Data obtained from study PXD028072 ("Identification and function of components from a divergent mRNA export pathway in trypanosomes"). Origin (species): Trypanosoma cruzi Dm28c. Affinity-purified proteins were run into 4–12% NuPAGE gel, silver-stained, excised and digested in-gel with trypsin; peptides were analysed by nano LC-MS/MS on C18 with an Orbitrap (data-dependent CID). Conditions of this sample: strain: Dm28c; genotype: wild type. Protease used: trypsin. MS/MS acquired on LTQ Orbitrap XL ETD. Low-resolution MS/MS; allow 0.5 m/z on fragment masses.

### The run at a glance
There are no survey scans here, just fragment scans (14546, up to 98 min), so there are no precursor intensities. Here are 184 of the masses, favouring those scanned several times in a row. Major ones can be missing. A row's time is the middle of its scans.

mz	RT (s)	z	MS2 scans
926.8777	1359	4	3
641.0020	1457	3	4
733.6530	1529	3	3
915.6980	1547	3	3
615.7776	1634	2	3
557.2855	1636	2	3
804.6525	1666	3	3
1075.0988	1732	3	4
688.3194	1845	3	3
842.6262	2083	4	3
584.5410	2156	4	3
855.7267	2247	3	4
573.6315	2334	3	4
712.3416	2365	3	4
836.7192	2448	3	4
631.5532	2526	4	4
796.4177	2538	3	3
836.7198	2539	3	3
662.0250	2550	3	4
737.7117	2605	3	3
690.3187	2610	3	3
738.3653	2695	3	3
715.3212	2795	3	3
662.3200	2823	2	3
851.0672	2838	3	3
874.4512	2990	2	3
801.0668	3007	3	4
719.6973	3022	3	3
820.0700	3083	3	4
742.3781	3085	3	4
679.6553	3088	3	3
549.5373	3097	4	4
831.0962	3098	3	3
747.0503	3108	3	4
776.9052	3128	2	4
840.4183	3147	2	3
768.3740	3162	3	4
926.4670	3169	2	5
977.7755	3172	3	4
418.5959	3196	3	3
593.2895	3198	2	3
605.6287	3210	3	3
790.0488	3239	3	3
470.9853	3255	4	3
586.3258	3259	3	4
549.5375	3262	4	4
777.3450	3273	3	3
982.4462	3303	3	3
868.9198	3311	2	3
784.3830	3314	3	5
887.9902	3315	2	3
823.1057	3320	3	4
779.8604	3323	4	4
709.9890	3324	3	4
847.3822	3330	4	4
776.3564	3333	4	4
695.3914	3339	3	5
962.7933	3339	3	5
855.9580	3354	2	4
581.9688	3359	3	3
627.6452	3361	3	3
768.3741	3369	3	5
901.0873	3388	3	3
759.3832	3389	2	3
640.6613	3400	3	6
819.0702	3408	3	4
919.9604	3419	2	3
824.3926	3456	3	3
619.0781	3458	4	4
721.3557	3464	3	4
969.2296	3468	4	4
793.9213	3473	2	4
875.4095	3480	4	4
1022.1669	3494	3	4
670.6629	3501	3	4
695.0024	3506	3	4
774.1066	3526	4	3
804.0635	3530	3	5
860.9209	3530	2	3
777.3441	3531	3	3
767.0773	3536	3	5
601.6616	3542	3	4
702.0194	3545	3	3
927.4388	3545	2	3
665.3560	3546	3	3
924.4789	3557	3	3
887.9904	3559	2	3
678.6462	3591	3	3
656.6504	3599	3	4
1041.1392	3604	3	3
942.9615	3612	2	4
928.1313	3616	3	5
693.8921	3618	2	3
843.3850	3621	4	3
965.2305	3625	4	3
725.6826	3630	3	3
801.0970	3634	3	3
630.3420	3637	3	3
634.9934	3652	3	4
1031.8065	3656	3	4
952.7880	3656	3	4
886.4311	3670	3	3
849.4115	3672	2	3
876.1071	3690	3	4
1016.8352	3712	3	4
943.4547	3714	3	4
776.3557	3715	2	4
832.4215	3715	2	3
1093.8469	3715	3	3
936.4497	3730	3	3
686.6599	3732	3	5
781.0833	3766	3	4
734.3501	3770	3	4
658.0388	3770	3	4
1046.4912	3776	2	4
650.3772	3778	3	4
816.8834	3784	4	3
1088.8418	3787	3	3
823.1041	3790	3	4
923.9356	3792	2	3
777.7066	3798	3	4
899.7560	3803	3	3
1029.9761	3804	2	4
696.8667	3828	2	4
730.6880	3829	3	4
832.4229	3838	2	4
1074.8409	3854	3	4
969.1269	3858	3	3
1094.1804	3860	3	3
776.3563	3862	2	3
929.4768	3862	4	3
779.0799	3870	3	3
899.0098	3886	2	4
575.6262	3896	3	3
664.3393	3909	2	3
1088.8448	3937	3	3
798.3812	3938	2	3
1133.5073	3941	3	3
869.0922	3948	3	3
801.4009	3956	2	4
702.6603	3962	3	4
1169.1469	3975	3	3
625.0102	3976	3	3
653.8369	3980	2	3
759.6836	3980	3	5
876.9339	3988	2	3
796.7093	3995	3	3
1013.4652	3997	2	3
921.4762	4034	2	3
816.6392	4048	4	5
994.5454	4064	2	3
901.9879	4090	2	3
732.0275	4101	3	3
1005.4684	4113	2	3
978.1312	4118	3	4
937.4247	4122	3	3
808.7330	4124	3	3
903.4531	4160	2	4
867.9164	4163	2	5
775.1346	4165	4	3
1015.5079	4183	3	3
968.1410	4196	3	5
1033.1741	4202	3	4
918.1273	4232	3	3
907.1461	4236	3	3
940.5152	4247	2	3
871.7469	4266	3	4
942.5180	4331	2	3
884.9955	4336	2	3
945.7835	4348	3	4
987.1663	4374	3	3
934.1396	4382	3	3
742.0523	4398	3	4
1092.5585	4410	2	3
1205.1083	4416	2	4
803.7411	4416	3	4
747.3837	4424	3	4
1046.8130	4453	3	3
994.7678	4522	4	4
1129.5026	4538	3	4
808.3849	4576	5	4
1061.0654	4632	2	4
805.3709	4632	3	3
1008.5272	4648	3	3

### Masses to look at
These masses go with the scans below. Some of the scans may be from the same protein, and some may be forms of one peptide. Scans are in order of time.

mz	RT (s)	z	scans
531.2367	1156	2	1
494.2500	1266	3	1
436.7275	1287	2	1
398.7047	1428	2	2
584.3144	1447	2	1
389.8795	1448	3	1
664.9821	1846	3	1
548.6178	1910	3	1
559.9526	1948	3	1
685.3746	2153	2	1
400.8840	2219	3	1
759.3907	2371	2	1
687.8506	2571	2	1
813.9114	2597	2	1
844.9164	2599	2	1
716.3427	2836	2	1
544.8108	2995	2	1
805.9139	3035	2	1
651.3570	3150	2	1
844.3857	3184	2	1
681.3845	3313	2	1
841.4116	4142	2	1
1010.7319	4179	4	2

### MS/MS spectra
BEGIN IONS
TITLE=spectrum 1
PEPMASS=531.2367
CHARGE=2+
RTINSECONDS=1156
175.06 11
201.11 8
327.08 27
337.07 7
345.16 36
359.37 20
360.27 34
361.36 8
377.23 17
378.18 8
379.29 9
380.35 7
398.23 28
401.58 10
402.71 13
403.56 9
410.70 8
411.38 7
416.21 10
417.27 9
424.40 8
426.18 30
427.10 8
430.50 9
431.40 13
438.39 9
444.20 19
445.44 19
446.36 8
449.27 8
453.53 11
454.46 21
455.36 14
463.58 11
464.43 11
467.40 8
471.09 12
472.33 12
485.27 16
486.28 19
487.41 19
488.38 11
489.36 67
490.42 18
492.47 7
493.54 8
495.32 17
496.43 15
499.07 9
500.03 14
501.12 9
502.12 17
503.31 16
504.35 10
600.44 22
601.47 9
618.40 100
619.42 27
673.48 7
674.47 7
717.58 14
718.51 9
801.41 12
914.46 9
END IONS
Possible sequences: no reliable match

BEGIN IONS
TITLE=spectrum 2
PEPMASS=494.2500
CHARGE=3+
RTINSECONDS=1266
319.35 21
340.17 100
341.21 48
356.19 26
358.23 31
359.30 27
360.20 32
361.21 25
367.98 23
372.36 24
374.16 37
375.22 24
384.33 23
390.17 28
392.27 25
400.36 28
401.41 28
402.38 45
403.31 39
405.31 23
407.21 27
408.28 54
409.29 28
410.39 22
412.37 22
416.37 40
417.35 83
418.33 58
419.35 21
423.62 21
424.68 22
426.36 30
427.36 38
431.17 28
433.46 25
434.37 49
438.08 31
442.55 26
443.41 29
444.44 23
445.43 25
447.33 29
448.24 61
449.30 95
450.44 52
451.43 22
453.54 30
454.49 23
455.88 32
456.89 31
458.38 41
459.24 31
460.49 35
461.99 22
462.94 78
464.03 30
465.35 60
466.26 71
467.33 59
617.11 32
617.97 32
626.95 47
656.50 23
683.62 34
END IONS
Possible sequences: unidentified

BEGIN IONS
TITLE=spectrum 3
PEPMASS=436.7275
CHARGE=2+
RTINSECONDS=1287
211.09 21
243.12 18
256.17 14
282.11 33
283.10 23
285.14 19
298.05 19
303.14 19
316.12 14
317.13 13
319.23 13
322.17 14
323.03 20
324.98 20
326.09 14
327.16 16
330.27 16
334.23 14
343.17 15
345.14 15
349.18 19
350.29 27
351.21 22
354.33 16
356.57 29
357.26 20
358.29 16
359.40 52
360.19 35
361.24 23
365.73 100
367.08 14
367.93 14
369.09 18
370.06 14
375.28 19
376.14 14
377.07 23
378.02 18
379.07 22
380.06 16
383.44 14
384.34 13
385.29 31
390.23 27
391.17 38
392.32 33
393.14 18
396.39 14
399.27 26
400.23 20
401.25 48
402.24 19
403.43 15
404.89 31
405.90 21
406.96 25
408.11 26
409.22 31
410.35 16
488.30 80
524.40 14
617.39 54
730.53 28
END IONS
Possible sequences:
1) AALESPER (confidence 65%)
Protein: Isopentenyl-diphosphate delta-isomerase (TCDM_01649, V5BPC4), if the peptide is right
Ions assigned:
| m/z | ion |
|---|---|
| 256.17 | b_3 |
| 365.73 | y_6^2+ |
| 385.29 | b_4 |
| 401.25 | y_3 |
| 488.30 | y_4 |
| 617.39 | y_5 |
| 730.53 | y_6 |

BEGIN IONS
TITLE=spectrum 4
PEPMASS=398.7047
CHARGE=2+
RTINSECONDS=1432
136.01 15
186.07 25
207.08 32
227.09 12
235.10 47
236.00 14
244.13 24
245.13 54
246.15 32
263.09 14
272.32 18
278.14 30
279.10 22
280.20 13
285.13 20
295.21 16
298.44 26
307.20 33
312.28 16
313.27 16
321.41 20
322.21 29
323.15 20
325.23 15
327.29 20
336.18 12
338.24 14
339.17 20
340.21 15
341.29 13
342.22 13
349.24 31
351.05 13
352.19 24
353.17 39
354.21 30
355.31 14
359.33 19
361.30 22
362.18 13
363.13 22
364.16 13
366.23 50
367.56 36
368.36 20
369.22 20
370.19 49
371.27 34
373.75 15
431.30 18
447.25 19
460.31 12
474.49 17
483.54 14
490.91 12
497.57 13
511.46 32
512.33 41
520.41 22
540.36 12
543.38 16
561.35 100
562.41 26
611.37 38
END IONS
Possible sequences:
1) ANVYAMK (confidence 90%)
Protein: Purine nucleoside phosphorylase (ECC02_006144, A0A7J6Y2D3)
Ions assigned:
| m/z | ion |
|---|---|
| 186.07 | b_2 |
| 278.14 | y_2 |
| 285.13 | b_3 |
| 349.24 | y_3 |
| 512.33 | y_4 |
| 611.37 | y_5 |

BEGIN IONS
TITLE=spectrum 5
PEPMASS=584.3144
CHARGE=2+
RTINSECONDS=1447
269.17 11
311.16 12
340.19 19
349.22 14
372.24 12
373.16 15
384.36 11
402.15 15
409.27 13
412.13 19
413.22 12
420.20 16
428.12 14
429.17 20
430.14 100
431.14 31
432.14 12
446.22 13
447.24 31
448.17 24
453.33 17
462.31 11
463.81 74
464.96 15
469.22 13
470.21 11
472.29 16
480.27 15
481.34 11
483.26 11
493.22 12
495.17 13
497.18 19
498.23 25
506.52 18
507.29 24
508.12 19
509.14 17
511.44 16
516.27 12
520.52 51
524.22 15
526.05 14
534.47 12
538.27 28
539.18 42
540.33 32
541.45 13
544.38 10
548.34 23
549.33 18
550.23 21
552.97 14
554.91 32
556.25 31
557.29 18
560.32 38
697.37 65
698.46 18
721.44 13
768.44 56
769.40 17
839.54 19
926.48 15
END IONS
Possible sequences:
1) GALSAAHLNSAR (confidence 99%)
Protein: Cation transporter (TCDM_06385, V5BC34)
Ions assigned:
| m/z | ion |
|---|---|
| 311.16 | b_4-H2O |
| 349.22 | y_6^2+ |
| 372.24 | a_5 |
| 420.20 | y_8^2+ |
| 447.24 | y_4 |
| 463.81 | y_9^2+ |
| 520.52 | y_10^2+ |
| 556.25 | y_11^2+ |
| 560.32 | y_5 |
| 697.37 | y_6 |
| 698.46 | y_6 13C |
| 721.44 | b_8 |
| 768.44 | y_7 |
| 769.40 | y_7 13C |
| 839.54 | y_8 |
| 926.48 | y_9 |

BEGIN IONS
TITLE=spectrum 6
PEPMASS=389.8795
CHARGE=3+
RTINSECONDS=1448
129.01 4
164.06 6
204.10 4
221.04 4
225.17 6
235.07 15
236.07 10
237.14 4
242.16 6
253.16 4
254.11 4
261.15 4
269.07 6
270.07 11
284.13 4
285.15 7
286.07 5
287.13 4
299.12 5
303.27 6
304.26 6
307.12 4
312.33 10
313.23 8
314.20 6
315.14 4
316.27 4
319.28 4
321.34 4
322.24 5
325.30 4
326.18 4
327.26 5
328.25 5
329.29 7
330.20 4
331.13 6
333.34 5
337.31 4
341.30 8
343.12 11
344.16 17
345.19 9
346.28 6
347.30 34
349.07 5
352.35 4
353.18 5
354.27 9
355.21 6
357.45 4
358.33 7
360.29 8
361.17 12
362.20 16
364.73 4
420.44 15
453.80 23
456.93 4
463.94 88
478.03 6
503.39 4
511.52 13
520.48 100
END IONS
Same neutral mass as scan 5, at another charge and at about the same time. Shared peaks include that scan's y_8^2+, y_9^2+ and y_10^2+.
Possible sequences:
1) GALSAAHLNSAR (confidence 95%)
Protein: Cation transporter (TCDM_06385, V5BC34)
Ions assigned:
| m/z | ion |
|---|---|
| 129.01 | b_2 |
| 242.16 | b_3 |
| 347.30 | y_10^3+ |
| 361.17 | b_8^2+ |
| 420.44 | y_8^2+ |
| 463.94 | y_9^2+ |
| 511.52 | y_10-H2O^2+ |
| 520.48 | y_10^2+ |

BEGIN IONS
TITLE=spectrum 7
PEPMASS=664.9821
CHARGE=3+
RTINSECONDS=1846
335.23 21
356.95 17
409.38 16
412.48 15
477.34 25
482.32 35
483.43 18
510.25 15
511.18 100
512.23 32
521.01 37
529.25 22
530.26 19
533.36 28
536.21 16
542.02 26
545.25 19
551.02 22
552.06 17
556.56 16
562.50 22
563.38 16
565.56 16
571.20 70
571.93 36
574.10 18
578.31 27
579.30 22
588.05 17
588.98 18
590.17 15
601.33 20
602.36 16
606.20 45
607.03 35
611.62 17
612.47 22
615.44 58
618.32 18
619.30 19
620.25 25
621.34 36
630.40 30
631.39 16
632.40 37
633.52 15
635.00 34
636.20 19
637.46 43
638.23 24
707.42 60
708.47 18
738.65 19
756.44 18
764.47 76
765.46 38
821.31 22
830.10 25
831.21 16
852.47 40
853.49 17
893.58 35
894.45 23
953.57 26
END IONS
Possible sequences:
1) LHEQGTSVTM[Oxidation]EGPQFSTK (confidence 90%)
Protein: Purine nucleoside phosphorylase (ECC02_006144, A0A7J6Y2D3)
Ions assigned:
| m/z | ion |
|---|---|
| 335.23 | y_3 |
| 477.34 | b_9^2+ |
| 482.32 | y_4 |
| 521.01 | y_9^2+ |
| 551.02 | b_10^2+ |
| 571.20 | y_10^2+ |
| 615.44 | b_11^2+ |
| 635.00 | b_12-H2O^2+ |
| 707.42 | y_6 |
| 708.47 | y_6 13C |
| 756.44 | b_14^2+ |
| 764.47 | y_7 |
| 765.46 | y_7 13C |
| 830.10 | b_15^2+ |
| 852.47 | b_8 |
| 853.49 | b_8 13C |
| 893.58 | y_8 |
| 894.45 | y_8 13C |
| 953.57 | b_9 |

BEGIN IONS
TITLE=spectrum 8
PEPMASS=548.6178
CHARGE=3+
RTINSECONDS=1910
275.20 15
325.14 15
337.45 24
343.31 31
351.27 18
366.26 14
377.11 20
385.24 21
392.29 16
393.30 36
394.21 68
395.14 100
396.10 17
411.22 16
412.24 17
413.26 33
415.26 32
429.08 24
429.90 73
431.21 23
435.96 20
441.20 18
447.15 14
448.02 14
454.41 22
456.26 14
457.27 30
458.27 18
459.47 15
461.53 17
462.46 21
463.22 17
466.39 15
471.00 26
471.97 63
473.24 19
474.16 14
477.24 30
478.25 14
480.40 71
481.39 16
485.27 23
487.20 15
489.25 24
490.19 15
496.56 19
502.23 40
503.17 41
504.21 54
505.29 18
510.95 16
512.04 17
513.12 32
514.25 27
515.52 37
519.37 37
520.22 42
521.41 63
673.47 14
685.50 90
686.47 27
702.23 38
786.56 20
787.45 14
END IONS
Possible sequences:
1) HLATSYNATPELAQK (confidence 90%)
Protein: Multifunctional fusion protein (TCDM_09940, V5ANS4)
Ions assigned:
| m/z | ion |
|---|---|
| 275.20 | y_2 |
| 343.31 | y_6^2+ |
| 394.21 | b_7^2+ or y_7^2+ |
| 429.90 | b_8^2+ |
| 480.40 | b_9^2+ |
| 673.47 | b_6 |
| 685.50 | y_6 or b_13^2+ |
| 786.56 | y_7 |

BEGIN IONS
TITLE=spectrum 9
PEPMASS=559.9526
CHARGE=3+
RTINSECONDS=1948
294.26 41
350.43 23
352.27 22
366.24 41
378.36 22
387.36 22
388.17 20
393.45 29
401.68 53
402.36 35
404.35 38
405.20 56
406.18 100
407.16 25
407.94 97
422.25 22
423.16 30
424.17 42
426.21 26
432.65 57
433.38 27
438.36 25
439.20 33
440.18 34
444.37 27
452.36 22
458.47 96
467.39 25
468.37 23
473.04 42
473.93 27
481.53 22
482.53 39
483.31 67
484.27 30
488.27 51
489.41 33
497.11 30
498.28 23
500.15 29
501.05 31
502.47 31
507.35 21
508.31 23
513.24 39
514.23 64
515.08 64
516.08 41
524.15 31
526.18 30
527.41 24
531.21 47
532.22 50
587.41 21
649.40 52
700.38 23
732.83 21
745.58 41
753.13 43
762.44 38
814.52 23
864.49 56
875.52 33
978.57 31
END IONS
Possible sequences:
1) HGVGHVLNPSEVNYR (confidence 98%)
Protein: Purine nucleoside phosphorylase (ECC02_006144, A0A7J6Y2D3)
Ions assigned:
| m/z | ion |
|---|---|
| 294.26 | b_3 |
| 407.94 | b_8^2+ |
| 432.65 | y_7^2+ |
| 452.36 | y_3 |
| 488.27 | b_5 |
| 500.15 | b_10^2+ |
| 587.41 | b_6 |
| 700.38 | b_7 |
| 814.52 | b_8 |
| 864.49 | y_7 |
| 978.57 | y_8 |

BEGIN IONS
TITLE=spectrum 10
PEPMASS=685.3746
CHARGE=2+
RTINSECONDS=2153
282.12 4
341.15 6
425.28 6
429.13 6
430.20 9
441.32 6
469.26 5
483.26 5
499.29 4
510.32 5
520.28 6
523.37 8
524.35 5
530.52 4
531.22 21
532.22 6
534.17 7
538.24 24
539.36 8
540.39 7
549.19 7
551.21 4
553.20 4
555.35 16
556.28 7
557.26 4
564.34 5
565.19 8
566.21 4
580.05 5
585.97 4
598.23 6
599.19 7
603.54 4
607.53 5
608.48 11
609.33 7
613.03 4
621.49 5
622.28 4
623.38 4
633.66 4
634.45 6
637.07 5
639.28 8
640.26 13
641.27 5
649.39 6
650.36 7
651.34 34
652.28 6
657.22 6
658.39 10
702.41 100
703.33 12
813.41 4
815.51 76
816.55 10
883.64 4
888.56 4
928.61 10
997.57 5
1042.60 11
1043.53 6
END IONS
Possible sequences:
1) GAAQNIIPSATGAAK (confidence 99%)
Protein: Glyceraldehyde-3-phosphate dehydrogenase (C4B63_81g63, A0A2V2V0T2)
Ions assigned:
| m/z | ion |
|---|---|
| 425.28 | b_5-NH3 |
| 430.20 | y_5-NH3 |
| 538.24 | b_6-NH3 |
| 539.36 | b_6-NH3 13C |
| 555.35 | b_6 |
| 556.28 | b_6 13C |
| 650.36 | b_7-H2O |
| 651.34 | b_7-NH3 |
| 652.28 | b_7-NH3 13C |
| 702.41 | y_8 |
| 703.33 | y_8 13C |
| 815.51 | y_9 |
| 816.55 | y_9 13C |
| 928.61 | y_10 |
| 1042.60 | y_11 |
| 1043.53 | y_11 13C |

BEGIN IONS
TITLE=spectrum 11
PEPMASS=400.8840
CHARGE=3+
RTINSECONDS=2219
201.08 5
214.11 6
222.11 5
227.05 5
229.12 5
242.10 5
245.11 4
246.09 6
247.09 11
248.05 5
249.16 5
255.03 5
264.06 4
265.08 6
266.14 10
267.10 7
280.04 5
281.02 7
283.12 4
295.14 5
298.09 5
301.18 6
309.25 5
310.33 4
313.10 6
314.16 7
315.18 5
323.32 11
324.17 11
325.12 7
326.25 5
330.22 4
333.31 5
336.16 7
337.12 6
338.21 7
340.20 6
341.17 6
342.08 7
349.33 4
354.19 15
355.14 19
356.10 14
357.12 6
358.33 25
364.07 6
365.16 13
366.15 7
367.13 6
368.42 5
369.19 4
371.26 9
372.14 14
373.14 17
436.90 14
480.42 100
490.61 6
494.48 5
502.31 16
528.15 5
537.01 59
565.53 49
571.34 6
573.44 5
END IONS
Possible sequences:
1) AGISLNDHFVK (confidence 99%)
Protein: Glyceraldehyde-3-phosphate dehydrogenase (C4B63_81g63, A0A2V2V0T2)
Ions assigned:
| m/z | ion |
|---|---|
| 242.10 | b_3 |
| 246.09 | y_2 |
| 323.32 | y_5^2+ |
| 358.33 | y_9^3+ |
| 436.90 | y_7^2+ |
| 480.42 | y_8^2+ |
| 537.01 | y_9^2+ |
| 565.53 | y_10^2+ |

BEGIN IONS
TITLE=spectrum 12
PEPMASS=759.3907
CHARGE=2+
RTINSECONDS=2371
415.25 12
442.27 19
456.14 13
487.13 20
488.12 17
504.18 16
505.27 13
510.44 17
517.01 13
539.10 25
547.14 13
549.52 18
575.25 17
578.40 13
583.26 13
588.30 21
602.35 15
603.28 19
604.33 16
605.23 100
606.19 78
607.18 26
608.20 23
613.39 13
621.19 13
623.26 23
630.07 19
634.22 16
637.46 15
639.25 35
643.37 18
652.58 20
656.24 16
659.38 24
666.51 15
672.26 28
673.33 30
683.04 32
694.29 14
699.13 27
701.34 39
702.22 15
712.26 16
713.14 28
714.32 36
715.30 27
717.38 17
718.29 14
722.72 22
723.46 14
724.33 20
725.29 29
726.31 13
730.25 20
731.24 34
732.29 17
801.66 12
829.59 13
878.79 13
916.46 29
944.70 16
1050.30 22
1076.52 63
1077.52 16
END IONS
Possible sequences:
1) TINIC[Carbamidomethyl]SGALNNAAAK (confidence 55%)
Protein: serine--tRNA ligase (TCDM_00585, V5DSV1), if the peptide is right
Ions assigned:
| m/z | ion |
|---|---|
| 442.27 | b_4 |
| 588.30 | y_6 |
| 602.35 | b_5 |
| 672.26 | b_6-NH3 |
| 701.34 | y_7 |
| 702.22 | y_7 13C |
| 829.59 | y_9 |
| 916.46 | y_10 |
| 1076.52 | y_11 |
| 1077.52 | y_11 13C |

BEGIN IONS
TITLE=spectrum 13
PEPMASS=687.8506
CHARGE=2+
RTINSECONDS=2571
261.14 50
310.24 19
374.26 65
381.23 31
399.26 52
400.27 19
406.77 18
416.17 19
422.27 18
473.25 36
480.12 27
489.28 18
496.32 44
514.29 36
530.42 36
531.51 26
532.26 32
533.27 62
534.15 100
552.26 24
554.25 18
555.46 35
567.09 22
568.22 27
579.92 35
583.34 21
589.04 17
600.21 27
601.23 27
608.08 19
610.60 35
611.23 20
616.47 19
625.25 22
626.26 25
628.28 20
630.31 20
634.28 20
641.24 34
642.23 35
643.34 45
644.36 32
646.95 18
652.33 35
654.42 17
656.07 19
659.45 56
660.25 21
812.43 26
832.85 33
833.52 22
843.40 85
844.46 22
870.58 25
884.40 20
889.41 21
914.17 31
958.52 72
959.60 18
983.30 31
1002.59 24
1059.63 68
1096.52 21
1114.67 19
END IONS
Possible sequences:
1) ESVTDC[Carbamidomethyl]PIVIGGK (confidence 98%)
Protein: Multifunctional fusion protein (TCDM_09940, V5ANS4)
Ions assigned:
| m/z | ion |
|---|---|
| 261.14 | y_3 |
| 374.26 | y_4 |
| 399.26 | b_4-H2O |
| 400.27 | b_4-H2O 13C |
| 422.27 | y_8^2+ |
| 473.25 | y_5 |
| 514.29 | b_5-H2O |
| 530.42 | y_10^2+ |
| 532.26 | b_5 |
| 579.92 | y_11^2+ |
| 843.40 | y_8 |
| 844.46 | y_8 13C |
| 884.40 | b_8-H2O |
| 958.52 | y_9 |
| 959.60 | y_9 13C |
| 1059.63 | y_10 |
| 1096.52 | b_10-H2O |
| 1114.67 | b_10 |

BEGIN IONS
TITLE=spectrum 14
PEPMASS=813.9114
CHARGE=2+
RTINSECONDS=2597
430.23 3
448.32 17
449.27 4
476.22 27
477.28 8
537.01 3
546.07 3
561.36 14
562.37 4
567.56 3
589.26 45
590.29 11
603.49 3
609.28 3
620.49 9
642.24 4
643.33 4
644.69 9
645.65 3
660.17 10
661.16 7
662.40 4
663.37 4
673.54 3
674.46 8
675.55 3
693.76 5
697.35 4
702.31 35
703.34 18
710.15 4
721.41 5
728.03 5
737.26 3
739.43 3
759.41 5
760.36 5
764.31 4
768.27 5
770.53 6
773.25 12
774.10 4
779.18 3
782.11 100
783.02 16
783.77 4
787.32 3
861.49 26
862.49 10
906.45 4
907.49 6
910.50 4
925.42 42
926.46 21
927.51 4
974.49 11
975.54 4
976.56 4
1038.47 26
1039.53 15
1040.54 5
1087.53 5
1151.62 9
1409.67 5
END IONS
Possible sequences:
1) [Gln->pyro-Glu]-QLGGHLIGM[Oxidation]TTATEAK (confidence 99%)
Protein: Purine nucleoside phosphorylase (ECC02_006144, A0A7J6Y2D3)
Ions assigned:
| m/z | ion |
|---|---|
| 430.23 | y_4-H2O |
| 448.32 | y_4 |
| 449.27 | y_4 13C |
| 476.22 | b_5 |
| 477.28 | b_5 13C |
| 561.36 | a_6 |
| 589.26 | b_6 |
| 590.29 | b_6 13C |
| 620.49 | y_6 |
| 644.69 | y_12^2+ |
| 674.46 | a_7 |
| 702.31 | b_7 |
| 721.41 | y_7 |
| 759.41 | b_8 |
| 906.45 | b_9 |
| 907.49 | y_9-H2O |
| 925.42 | y_9 |
| 926.46 | y_9 13C |
| 1038.47 | y_10 |
| 1039.53 | y_10 13C |
| 1151.62 | y_11 |
| 1409.67 | b_14 |

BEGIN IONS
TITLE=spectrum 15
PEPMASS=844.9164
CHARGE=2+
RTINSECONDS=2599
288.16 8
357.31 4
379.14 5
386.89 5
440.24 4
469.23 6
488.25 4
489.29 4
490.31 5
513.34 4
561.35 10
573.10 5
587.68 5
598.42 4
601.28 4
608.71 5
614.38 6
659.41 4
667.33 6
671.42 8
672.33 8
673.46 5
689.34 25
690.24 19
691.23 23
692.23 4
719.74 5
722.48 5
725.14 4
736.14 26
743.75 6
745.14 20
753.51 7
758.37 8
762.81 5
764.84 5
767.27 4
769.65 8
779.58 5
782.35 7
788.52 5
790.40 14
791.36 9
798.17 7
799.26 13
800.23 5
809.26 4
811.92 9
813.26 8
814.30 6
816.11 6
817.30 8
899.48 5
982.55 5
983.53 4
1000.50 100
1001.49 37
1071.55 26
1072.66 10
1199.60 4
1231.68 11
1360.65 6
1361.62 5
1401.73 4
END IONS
Possible sequences:
1) SLQEC[Carbamidomethyl]APLTQASDLR (confidence 99%)
Protein: Isopentenyl-diphosphate delta-isomerase (TCDM_01649, V5BPC4)
Ions assigned:
| m/z | ion |
|---|---|
| 288.16 | y_2 |
| 440.24 | b_4-H2O |
| 490.31 | y_4 |
| 561.35 | y_5 |
| 601.28 | b_5-NH3 |
| 689.34 | y_6 or b_6 |
| 736.14 | y_13-H2O^2+ |
| 745.14 | y_13^2+ |
| 758.37 | a_7 |
| 790.40 | y_7 |
| 899.48 | b_8 |
| 1000.50 | y_9 |
| 1001.49 | y_9 13C |
| 1071.55 | y_10 |
| 1072.66 | y_10 13C |
| 1199.60 | b_11 |
| 1231.68 | y_11 |
| 1360.65 | y_12 |
| 1361.62 | y_12 13C |
| 1401.73 | b_13 |

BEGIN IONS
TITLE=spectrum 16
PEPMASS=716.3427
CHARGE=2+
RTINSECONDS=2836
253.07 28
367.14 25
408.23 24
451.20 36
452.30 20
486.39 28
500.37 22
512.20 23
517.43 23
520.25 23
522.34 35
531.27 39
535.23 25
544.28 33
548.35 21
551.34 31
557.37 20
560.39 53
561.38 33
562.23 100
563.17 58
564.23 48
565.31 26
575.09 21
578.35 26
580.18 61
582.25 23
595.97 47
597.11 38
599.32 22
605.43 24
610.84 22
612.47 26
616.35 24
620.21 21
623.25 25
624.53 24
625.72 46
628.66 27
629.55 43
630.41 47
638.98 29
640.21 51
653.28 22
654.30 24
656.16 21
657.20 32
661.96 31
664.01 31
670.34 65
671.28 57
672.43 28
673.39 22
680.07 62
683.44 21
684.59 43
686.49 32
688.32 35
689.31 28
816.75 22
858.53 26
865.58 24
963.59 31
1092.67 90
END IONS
Possible sequences:
1) NADIVLHSIESSM[Oxidation] (confidence 90%)
Protein: Phosphoribulokinase/uridine kinase domain-containing protein (TCDM_05145, V5AZD0)
Ions assigned:
| m/z | ion |
|---|---|
| 253.07 | y_2 |
| 582.25 | y_5 |
| 963.59 | b_9 |
| 1092.67 | b_10 |

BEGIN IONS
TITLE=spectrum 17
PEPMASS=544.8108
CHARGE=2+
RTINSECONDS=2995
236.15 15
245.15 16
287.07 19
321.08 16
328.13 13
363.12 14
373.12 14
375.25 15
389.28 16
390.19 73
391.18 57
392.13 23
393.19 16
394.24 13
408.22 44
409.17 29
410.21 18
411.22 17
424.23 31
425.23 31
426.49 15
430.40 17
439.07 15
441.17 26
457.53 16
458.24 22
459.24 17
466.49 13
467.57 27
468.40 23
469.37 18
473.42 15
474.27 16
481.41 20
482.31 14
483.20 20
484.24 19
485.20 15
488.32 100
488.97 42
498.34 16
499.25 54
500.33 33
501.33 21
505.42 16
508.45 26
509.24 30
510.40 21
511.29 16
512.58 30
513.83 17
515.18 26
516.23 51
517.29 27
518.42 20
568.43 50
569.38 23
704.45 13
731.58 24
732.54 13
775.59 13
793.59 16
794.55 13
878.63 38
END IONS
Possible sequences: no peptide assigned

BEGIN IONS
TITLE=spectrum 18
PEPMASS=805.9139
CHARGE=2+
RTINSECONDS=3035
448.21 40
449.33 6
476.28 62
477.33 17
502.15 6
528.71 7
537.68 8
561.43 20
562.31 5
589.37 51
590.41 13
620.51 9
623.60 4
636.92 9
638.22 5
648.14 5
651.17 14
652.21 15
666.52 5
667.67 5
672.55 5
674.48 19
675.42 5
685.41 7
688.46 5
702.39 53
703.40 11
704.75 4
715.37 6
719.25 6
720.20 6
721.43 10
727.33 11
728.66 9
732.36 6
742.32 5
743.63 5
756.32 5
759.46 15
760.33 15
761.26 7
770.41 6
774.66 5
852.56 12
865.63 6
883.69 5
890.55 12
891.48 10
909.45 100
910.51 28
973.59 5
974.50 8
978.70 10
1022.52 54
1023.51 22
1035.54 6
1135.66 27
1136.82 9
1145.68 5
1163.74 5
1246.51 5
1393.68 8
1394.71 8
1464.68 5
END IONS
Relative to scan 14, the neutral mass is about 15.99 Da lighter. Shared peaks include scan 14's b_5, b_6, b_7, b_8, y_4, y_6 and y_7. Moved by the same mass: that scan's b_9 to 890.55, b_14 to 1393.68, y_9 to 909.45, y_10 to 1022.52, y_11 to 1135.66.
Possible sequences:
1) [Gln->pyro-Glu]-QLGGHLIGMTTATEAK (confidence 99%)
Protein: Purine nucleoside phosphorylase (ECC02_006144, A0A7J6Y2D3)
Ions assigned:
| m/z | ion |
|---|---|
| 448.21 | y_4 |
| 449.33 | y_4 13C |
| 476.28 | b_5 |
| 477.33 | b_5 13C |
| 561.43 | a_6 |
| 589.37 | b_6 |
| 590.41 | b_6 13C |
| 620.51 | y_6 |
| 636.92 | y_12^2+ |
| 674.48 | a_7 |
| 685.41 | b_7-NH3 |
| 702.39 | b_7 |
| 721.43 | y_7 |
| 759.46 | b_8 |
| 852.56 | y_8 |
| 890.55 | b_9 |
| 909.45 | y_9 |
| 910.51 | y_9 13C |
| 973.59 | b_10-H2O |
| 974.50 | b_10-NH3 |
| 1022.52 | y_10 |
| 1023.51 | y_10 13C |
| 1135.66 | y_11 |
| 1136.82 | y_11 13C |
| 1145.68 | b_12-H2O |
| 1163.74 | b_12 |
| 1393.68 | b_14 |
| 1394.71 | b_14 13C |
| 1464.68 | b_15 |

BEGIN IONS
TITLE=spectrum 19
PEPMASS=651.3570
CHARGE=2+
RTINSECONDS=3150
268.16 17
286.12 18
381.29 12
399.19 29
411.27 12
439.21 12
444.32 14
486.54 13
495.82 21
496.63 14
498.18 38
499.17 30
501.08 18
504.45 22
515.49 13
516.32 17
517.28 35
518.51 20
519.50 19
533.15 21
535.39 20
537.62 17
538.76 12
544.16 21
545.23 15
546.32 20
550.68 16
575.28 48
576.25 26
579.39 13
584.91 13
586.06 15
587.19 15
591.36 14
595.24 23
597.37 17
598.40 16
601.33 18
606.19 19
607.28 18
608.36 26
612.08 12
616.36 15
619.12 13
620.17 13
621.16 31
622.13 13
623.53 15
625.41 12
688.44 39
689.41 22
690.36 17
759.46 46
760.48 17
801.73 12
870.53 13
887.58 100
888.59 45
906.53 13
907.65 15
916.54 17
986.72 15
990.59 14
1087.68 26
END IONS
Possible sequences:
1) TTIANILAEEAR (confidence 90%)
Protein: Phosphoribulokinase/uridine kinase domain-containing protein (TCDM_05145, V5AZD0)
Ions assigned:
| m/z | ion |
|---|---|
| 504.45 | y_4 |
| 575.28 | y_5 |
| 597.37 | b_6-NH3 |
| 688.44 | y_6 |
| 689.41 | y_6 13C |
| 986.72 | y_9 |

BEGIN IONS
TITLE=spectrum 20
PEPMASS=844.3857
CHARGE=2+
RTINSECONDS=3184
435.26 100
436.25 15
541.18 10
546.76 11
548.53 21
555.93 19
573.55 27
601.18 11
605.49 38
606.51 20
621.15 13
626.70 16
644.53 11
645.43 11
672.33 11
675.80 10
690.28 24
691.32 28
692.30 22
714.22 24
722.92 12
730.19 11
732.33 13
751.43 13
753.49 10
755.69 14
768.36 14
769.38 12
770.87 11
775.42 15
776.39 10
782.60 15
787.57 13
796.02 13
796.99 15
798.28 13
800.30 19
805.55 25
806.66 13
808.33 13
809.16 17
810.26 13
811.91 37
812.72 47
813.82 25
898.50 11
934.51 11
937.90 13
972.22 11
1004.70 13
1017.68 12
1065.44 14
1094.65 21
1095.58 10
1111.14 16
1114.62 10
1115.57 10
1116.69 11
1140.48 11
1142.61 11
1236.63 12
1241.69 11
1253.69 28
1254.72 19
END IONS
Possible sequences:
1) TSEEFC[Carbamidomethyl]ESLGLPYR (confidence 99%)
Protein: serine--tRNA ligase (TCDM_00585, V5DSV1)
Ions assigned:
| m/z | ion |
|---|---|
| 435.26 | y_3 |
| 436.25 | y_3 13C |
| 548.53 | y_4 |
| 605.49 | y_5 |
| 606.51 | y_5 13C |
| 787.57 | y_7-H2O |
| 805.55 | y_7 |
| 806.66 | y_7 13C |
| 934.51 | y_8 |
| 1094.65 | y_9 |
| 1095.58 | y_9 13C |
| 1140.48 | b_10 |
| 1241.69 | y_10 |
| 1253.69 | b_11 |
| 1254.72 | b_11 13C |

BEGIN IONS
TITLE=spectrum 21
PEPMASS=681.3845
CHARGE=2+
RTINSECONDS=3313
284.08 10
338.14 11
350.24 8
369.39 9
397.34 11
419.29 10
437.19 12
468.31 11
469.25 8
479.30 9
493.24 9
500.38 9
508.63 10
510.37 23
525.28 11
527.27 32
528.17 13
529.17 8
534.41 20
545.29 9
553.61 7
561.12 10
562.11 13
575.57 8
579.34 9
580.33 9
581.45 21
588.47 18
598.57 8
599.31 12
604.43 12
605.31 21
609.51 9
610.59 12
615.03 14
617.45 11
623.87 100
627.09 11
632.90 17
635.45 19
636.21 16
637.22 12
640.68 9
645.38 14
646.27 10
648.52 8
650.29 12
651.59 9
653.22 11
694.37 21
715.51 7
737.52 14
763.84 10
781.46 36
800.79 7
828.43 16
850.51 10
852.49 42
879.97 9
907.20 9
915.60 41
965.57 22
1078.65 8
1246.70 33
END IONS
Possible sequences:
1) LAVLLASC[Carbamidomethyl]PHLAP (confidence 99%)
Protein: Purine nucleoside phosphorylase (ECC02_006144, A0A7J6Y2D3)
Ions assigned:
| m/z | ion |
|---|---|
| 369.39 | a_4 |
| 397.34 | b_4 |
| 419.29 | y_4-H2O |
| 437.19 | y_4 |
| 510.37 | b_5 |
| 534.41 | y_5 |
| 553.61 | a_6 |
| 581.45 | b_6 |
| 623.87 | b_12^2+ |
| 694.37 | y_6 |
| 781.46 | y_7 |
| 828.43 | b_8 |
| 852.49 | y_8 |
| 965.57 | y_9 |
| 1078.65 | y_10 |
| 1246.70 | b_12 |

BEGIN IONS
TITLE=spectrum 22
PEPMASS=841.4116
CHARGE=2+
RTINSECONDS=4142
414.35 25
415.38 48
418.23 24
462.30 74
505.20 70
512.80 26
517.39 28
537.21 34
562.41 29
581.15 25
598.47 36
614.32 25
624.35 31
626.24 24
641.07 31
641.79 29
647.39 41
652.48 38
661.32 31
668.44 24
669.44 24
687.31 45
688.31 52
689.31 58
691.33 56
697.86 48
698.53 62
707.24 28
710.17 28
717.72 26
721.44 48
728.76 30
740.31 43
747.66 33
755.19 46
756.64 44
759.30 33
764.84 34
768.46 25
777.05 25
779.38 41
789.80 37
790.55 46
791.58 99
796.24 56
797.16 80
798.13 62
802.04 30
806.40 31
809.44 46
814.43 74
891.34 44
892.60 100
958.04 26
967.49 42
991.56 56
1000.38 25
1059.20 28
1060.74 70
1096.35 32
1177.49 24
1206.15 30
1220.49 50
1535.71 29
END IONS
Possible sequences:
1) [Acetyl]-SFEVADVTTEVDLSK (confidence 99%)
Protein: Uncharacterized protein (TCDM_06747, V5BBE5)
Ions assigned:
| m/z | ion |
|---|---|
| 462.30 | y_4 |
| 505.20 | b_4 |
| 691.33 | b_6 |
| 777.05 | y_14^2+ |
| 790.55 | b_7 |
| 791.58 | y_7 |
| 891.34 | b_8 |
| 892.60 | y_8 |
| 991.56 | y_9 |
| 1177.49 | y_11 |
| 1220.49 | b_11 |
| 1535.71 | b_14 |

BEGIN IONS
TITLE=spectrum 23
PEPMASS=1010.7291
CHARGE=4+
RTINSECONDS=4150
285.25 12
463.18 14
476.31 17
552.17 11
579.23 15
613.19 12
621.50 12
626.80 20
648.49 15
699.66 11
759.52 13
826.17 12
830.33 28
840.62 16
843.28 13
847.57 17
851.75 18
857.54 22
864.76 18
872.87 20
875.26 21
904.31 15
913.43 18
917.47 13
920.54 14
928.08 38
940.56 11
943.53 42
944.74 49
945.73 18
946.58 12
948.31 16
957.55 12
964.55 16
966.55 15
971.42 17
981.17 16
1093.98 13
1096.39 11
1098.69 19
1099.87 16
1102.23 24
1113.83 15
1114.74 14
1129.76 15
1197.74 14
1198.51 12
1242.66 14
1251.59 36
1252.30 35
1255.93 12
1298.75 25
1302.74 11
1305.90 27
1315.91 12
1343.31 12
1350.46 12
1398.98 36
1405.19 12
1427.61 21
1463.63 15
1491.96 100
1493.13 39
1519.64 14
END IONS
Possible sequences: none found

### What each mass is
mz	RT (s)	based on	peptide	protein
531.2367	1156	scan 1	no label	-
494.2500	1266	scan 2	no label	-
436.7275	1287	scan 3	AALESPER (uncertain)	Isopentenyl-diphosphate delta-isomerase (V5BPC4), if the peptide is right
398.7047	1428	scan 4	ANVYAMK	Purine nucleoside phosphorylase (A0A7J6Y2D3)
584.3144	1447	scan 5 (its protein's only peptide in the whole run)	GALSAAHLNSAR	Cation transporter (V5BC34) (rests on one peptide)
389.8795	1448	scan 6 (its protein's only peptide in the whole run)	GALSAAHLNSAR	Cation transporter (V5BC34) (rests on one peptide)
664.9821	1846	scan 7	LHEQGTSVTM[Oxidation]EGPQFSTK	Purine nucleoside phosphorylase (A0A7J6Y2D3)
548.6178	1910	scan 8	HLATSYNATPELAQK	Multifunctional fusion protein (V5ANS4)
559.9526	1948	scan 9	HGVGHVLNPSEVNYR	Purine nucleoside phosphorylase (A0A7J6Y2D3)
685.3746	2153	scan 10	GAAQNIIPSATGAAK	Glyceraldehyde-3-phosphate dehydrogenase (A0A2V2V0T2)
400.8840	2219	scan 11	AGISLNDHFVK	Glyceraldehyde-3-phosphate dehydrogenase (A0A2V2V0T2)
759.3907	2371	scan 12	TINIC[Carbamidomethyl]SGALNNAAAK (uncertain)	serine--tRNA ligase (V5DSV1), if the peptide is right
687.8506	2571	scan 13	ESVTDC[Carbamidomethyl]PIVIGGK	Multifunctional fusion protein (V5ANS4)
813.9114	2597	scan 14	[Gln->pyro-Glu]-QLGGHLIGM[Oxidation]TTATEAK	Purine nucleoside phosphorylase (A0A7J6Y2D3)
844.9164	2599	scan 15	SLQEC[Carbamidomethyl]APLTQASDLR	Isopentenyl-diphosphate delta-isomerase (V5BPC4)
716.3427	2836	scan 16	NADIVLHSIESSM[Oxidation]	Phosphoribulokinase/uridine kinase domain-containing protein (V5AZD0)
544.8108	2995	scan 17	no label	-
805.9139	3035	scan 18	[Gln->pyro-Glu]-QLGGHLIGMTTATEAK	Purine nucleoside phosphorylase (A0A7J6Y2D3)
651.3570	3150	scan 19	TTIANILAEEAR	Phosphoribulokinase/uridine kinase domain-containing protein (V5AZD0)
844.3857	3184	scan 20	TSEEFC[Carbamidomethyl]ESLGLPYR	serine--tRNA ligase (V5DSV1)
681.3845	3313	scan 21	LAVLLASC[Carbamidomethyl]PHLAP	Purine nucleoside phosphorylase (A0A7J6Y2D3)
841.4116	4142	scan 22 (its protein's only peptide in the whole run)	[Acetyl]-SFEVADVTTEVDLSK	Uncharacterized protein (V5BBE5) (rests on one peptide)
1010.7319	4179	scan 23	no label	-

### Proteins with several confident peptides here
- Scans 4, 7, 9, 14, 18 and 21: 5 peptides of Purine nucleoside phosphorylase (ECC02_006144, A0A7J6Y2D3). These scans cover residues 189-210, 295-312, 320-335 and 421-433 of its 433 residues.
- Scans 8 and 13: 2 peptides of Multifunctional fusion protein (TCDM_09940, V5ANS4). These scans cover residues 45-57 and 76-90 of its 561 residues.
- Scans 10 and 11: 2 peptides of Glyceraldehyde-3-phosphate dehydrogenase (C4B63_81g63, A0A2V2V0T2). These scans cover residues 205-219 and 303-313 of its 338 residues.
- Scans 16 and 19: 2 peptides of Phosphoribulokinase/uridine kinase domain-containing protein (TCDM_05145, V5AZD0). These scans cover residues 44-55 and 238-250 of its 250 residues.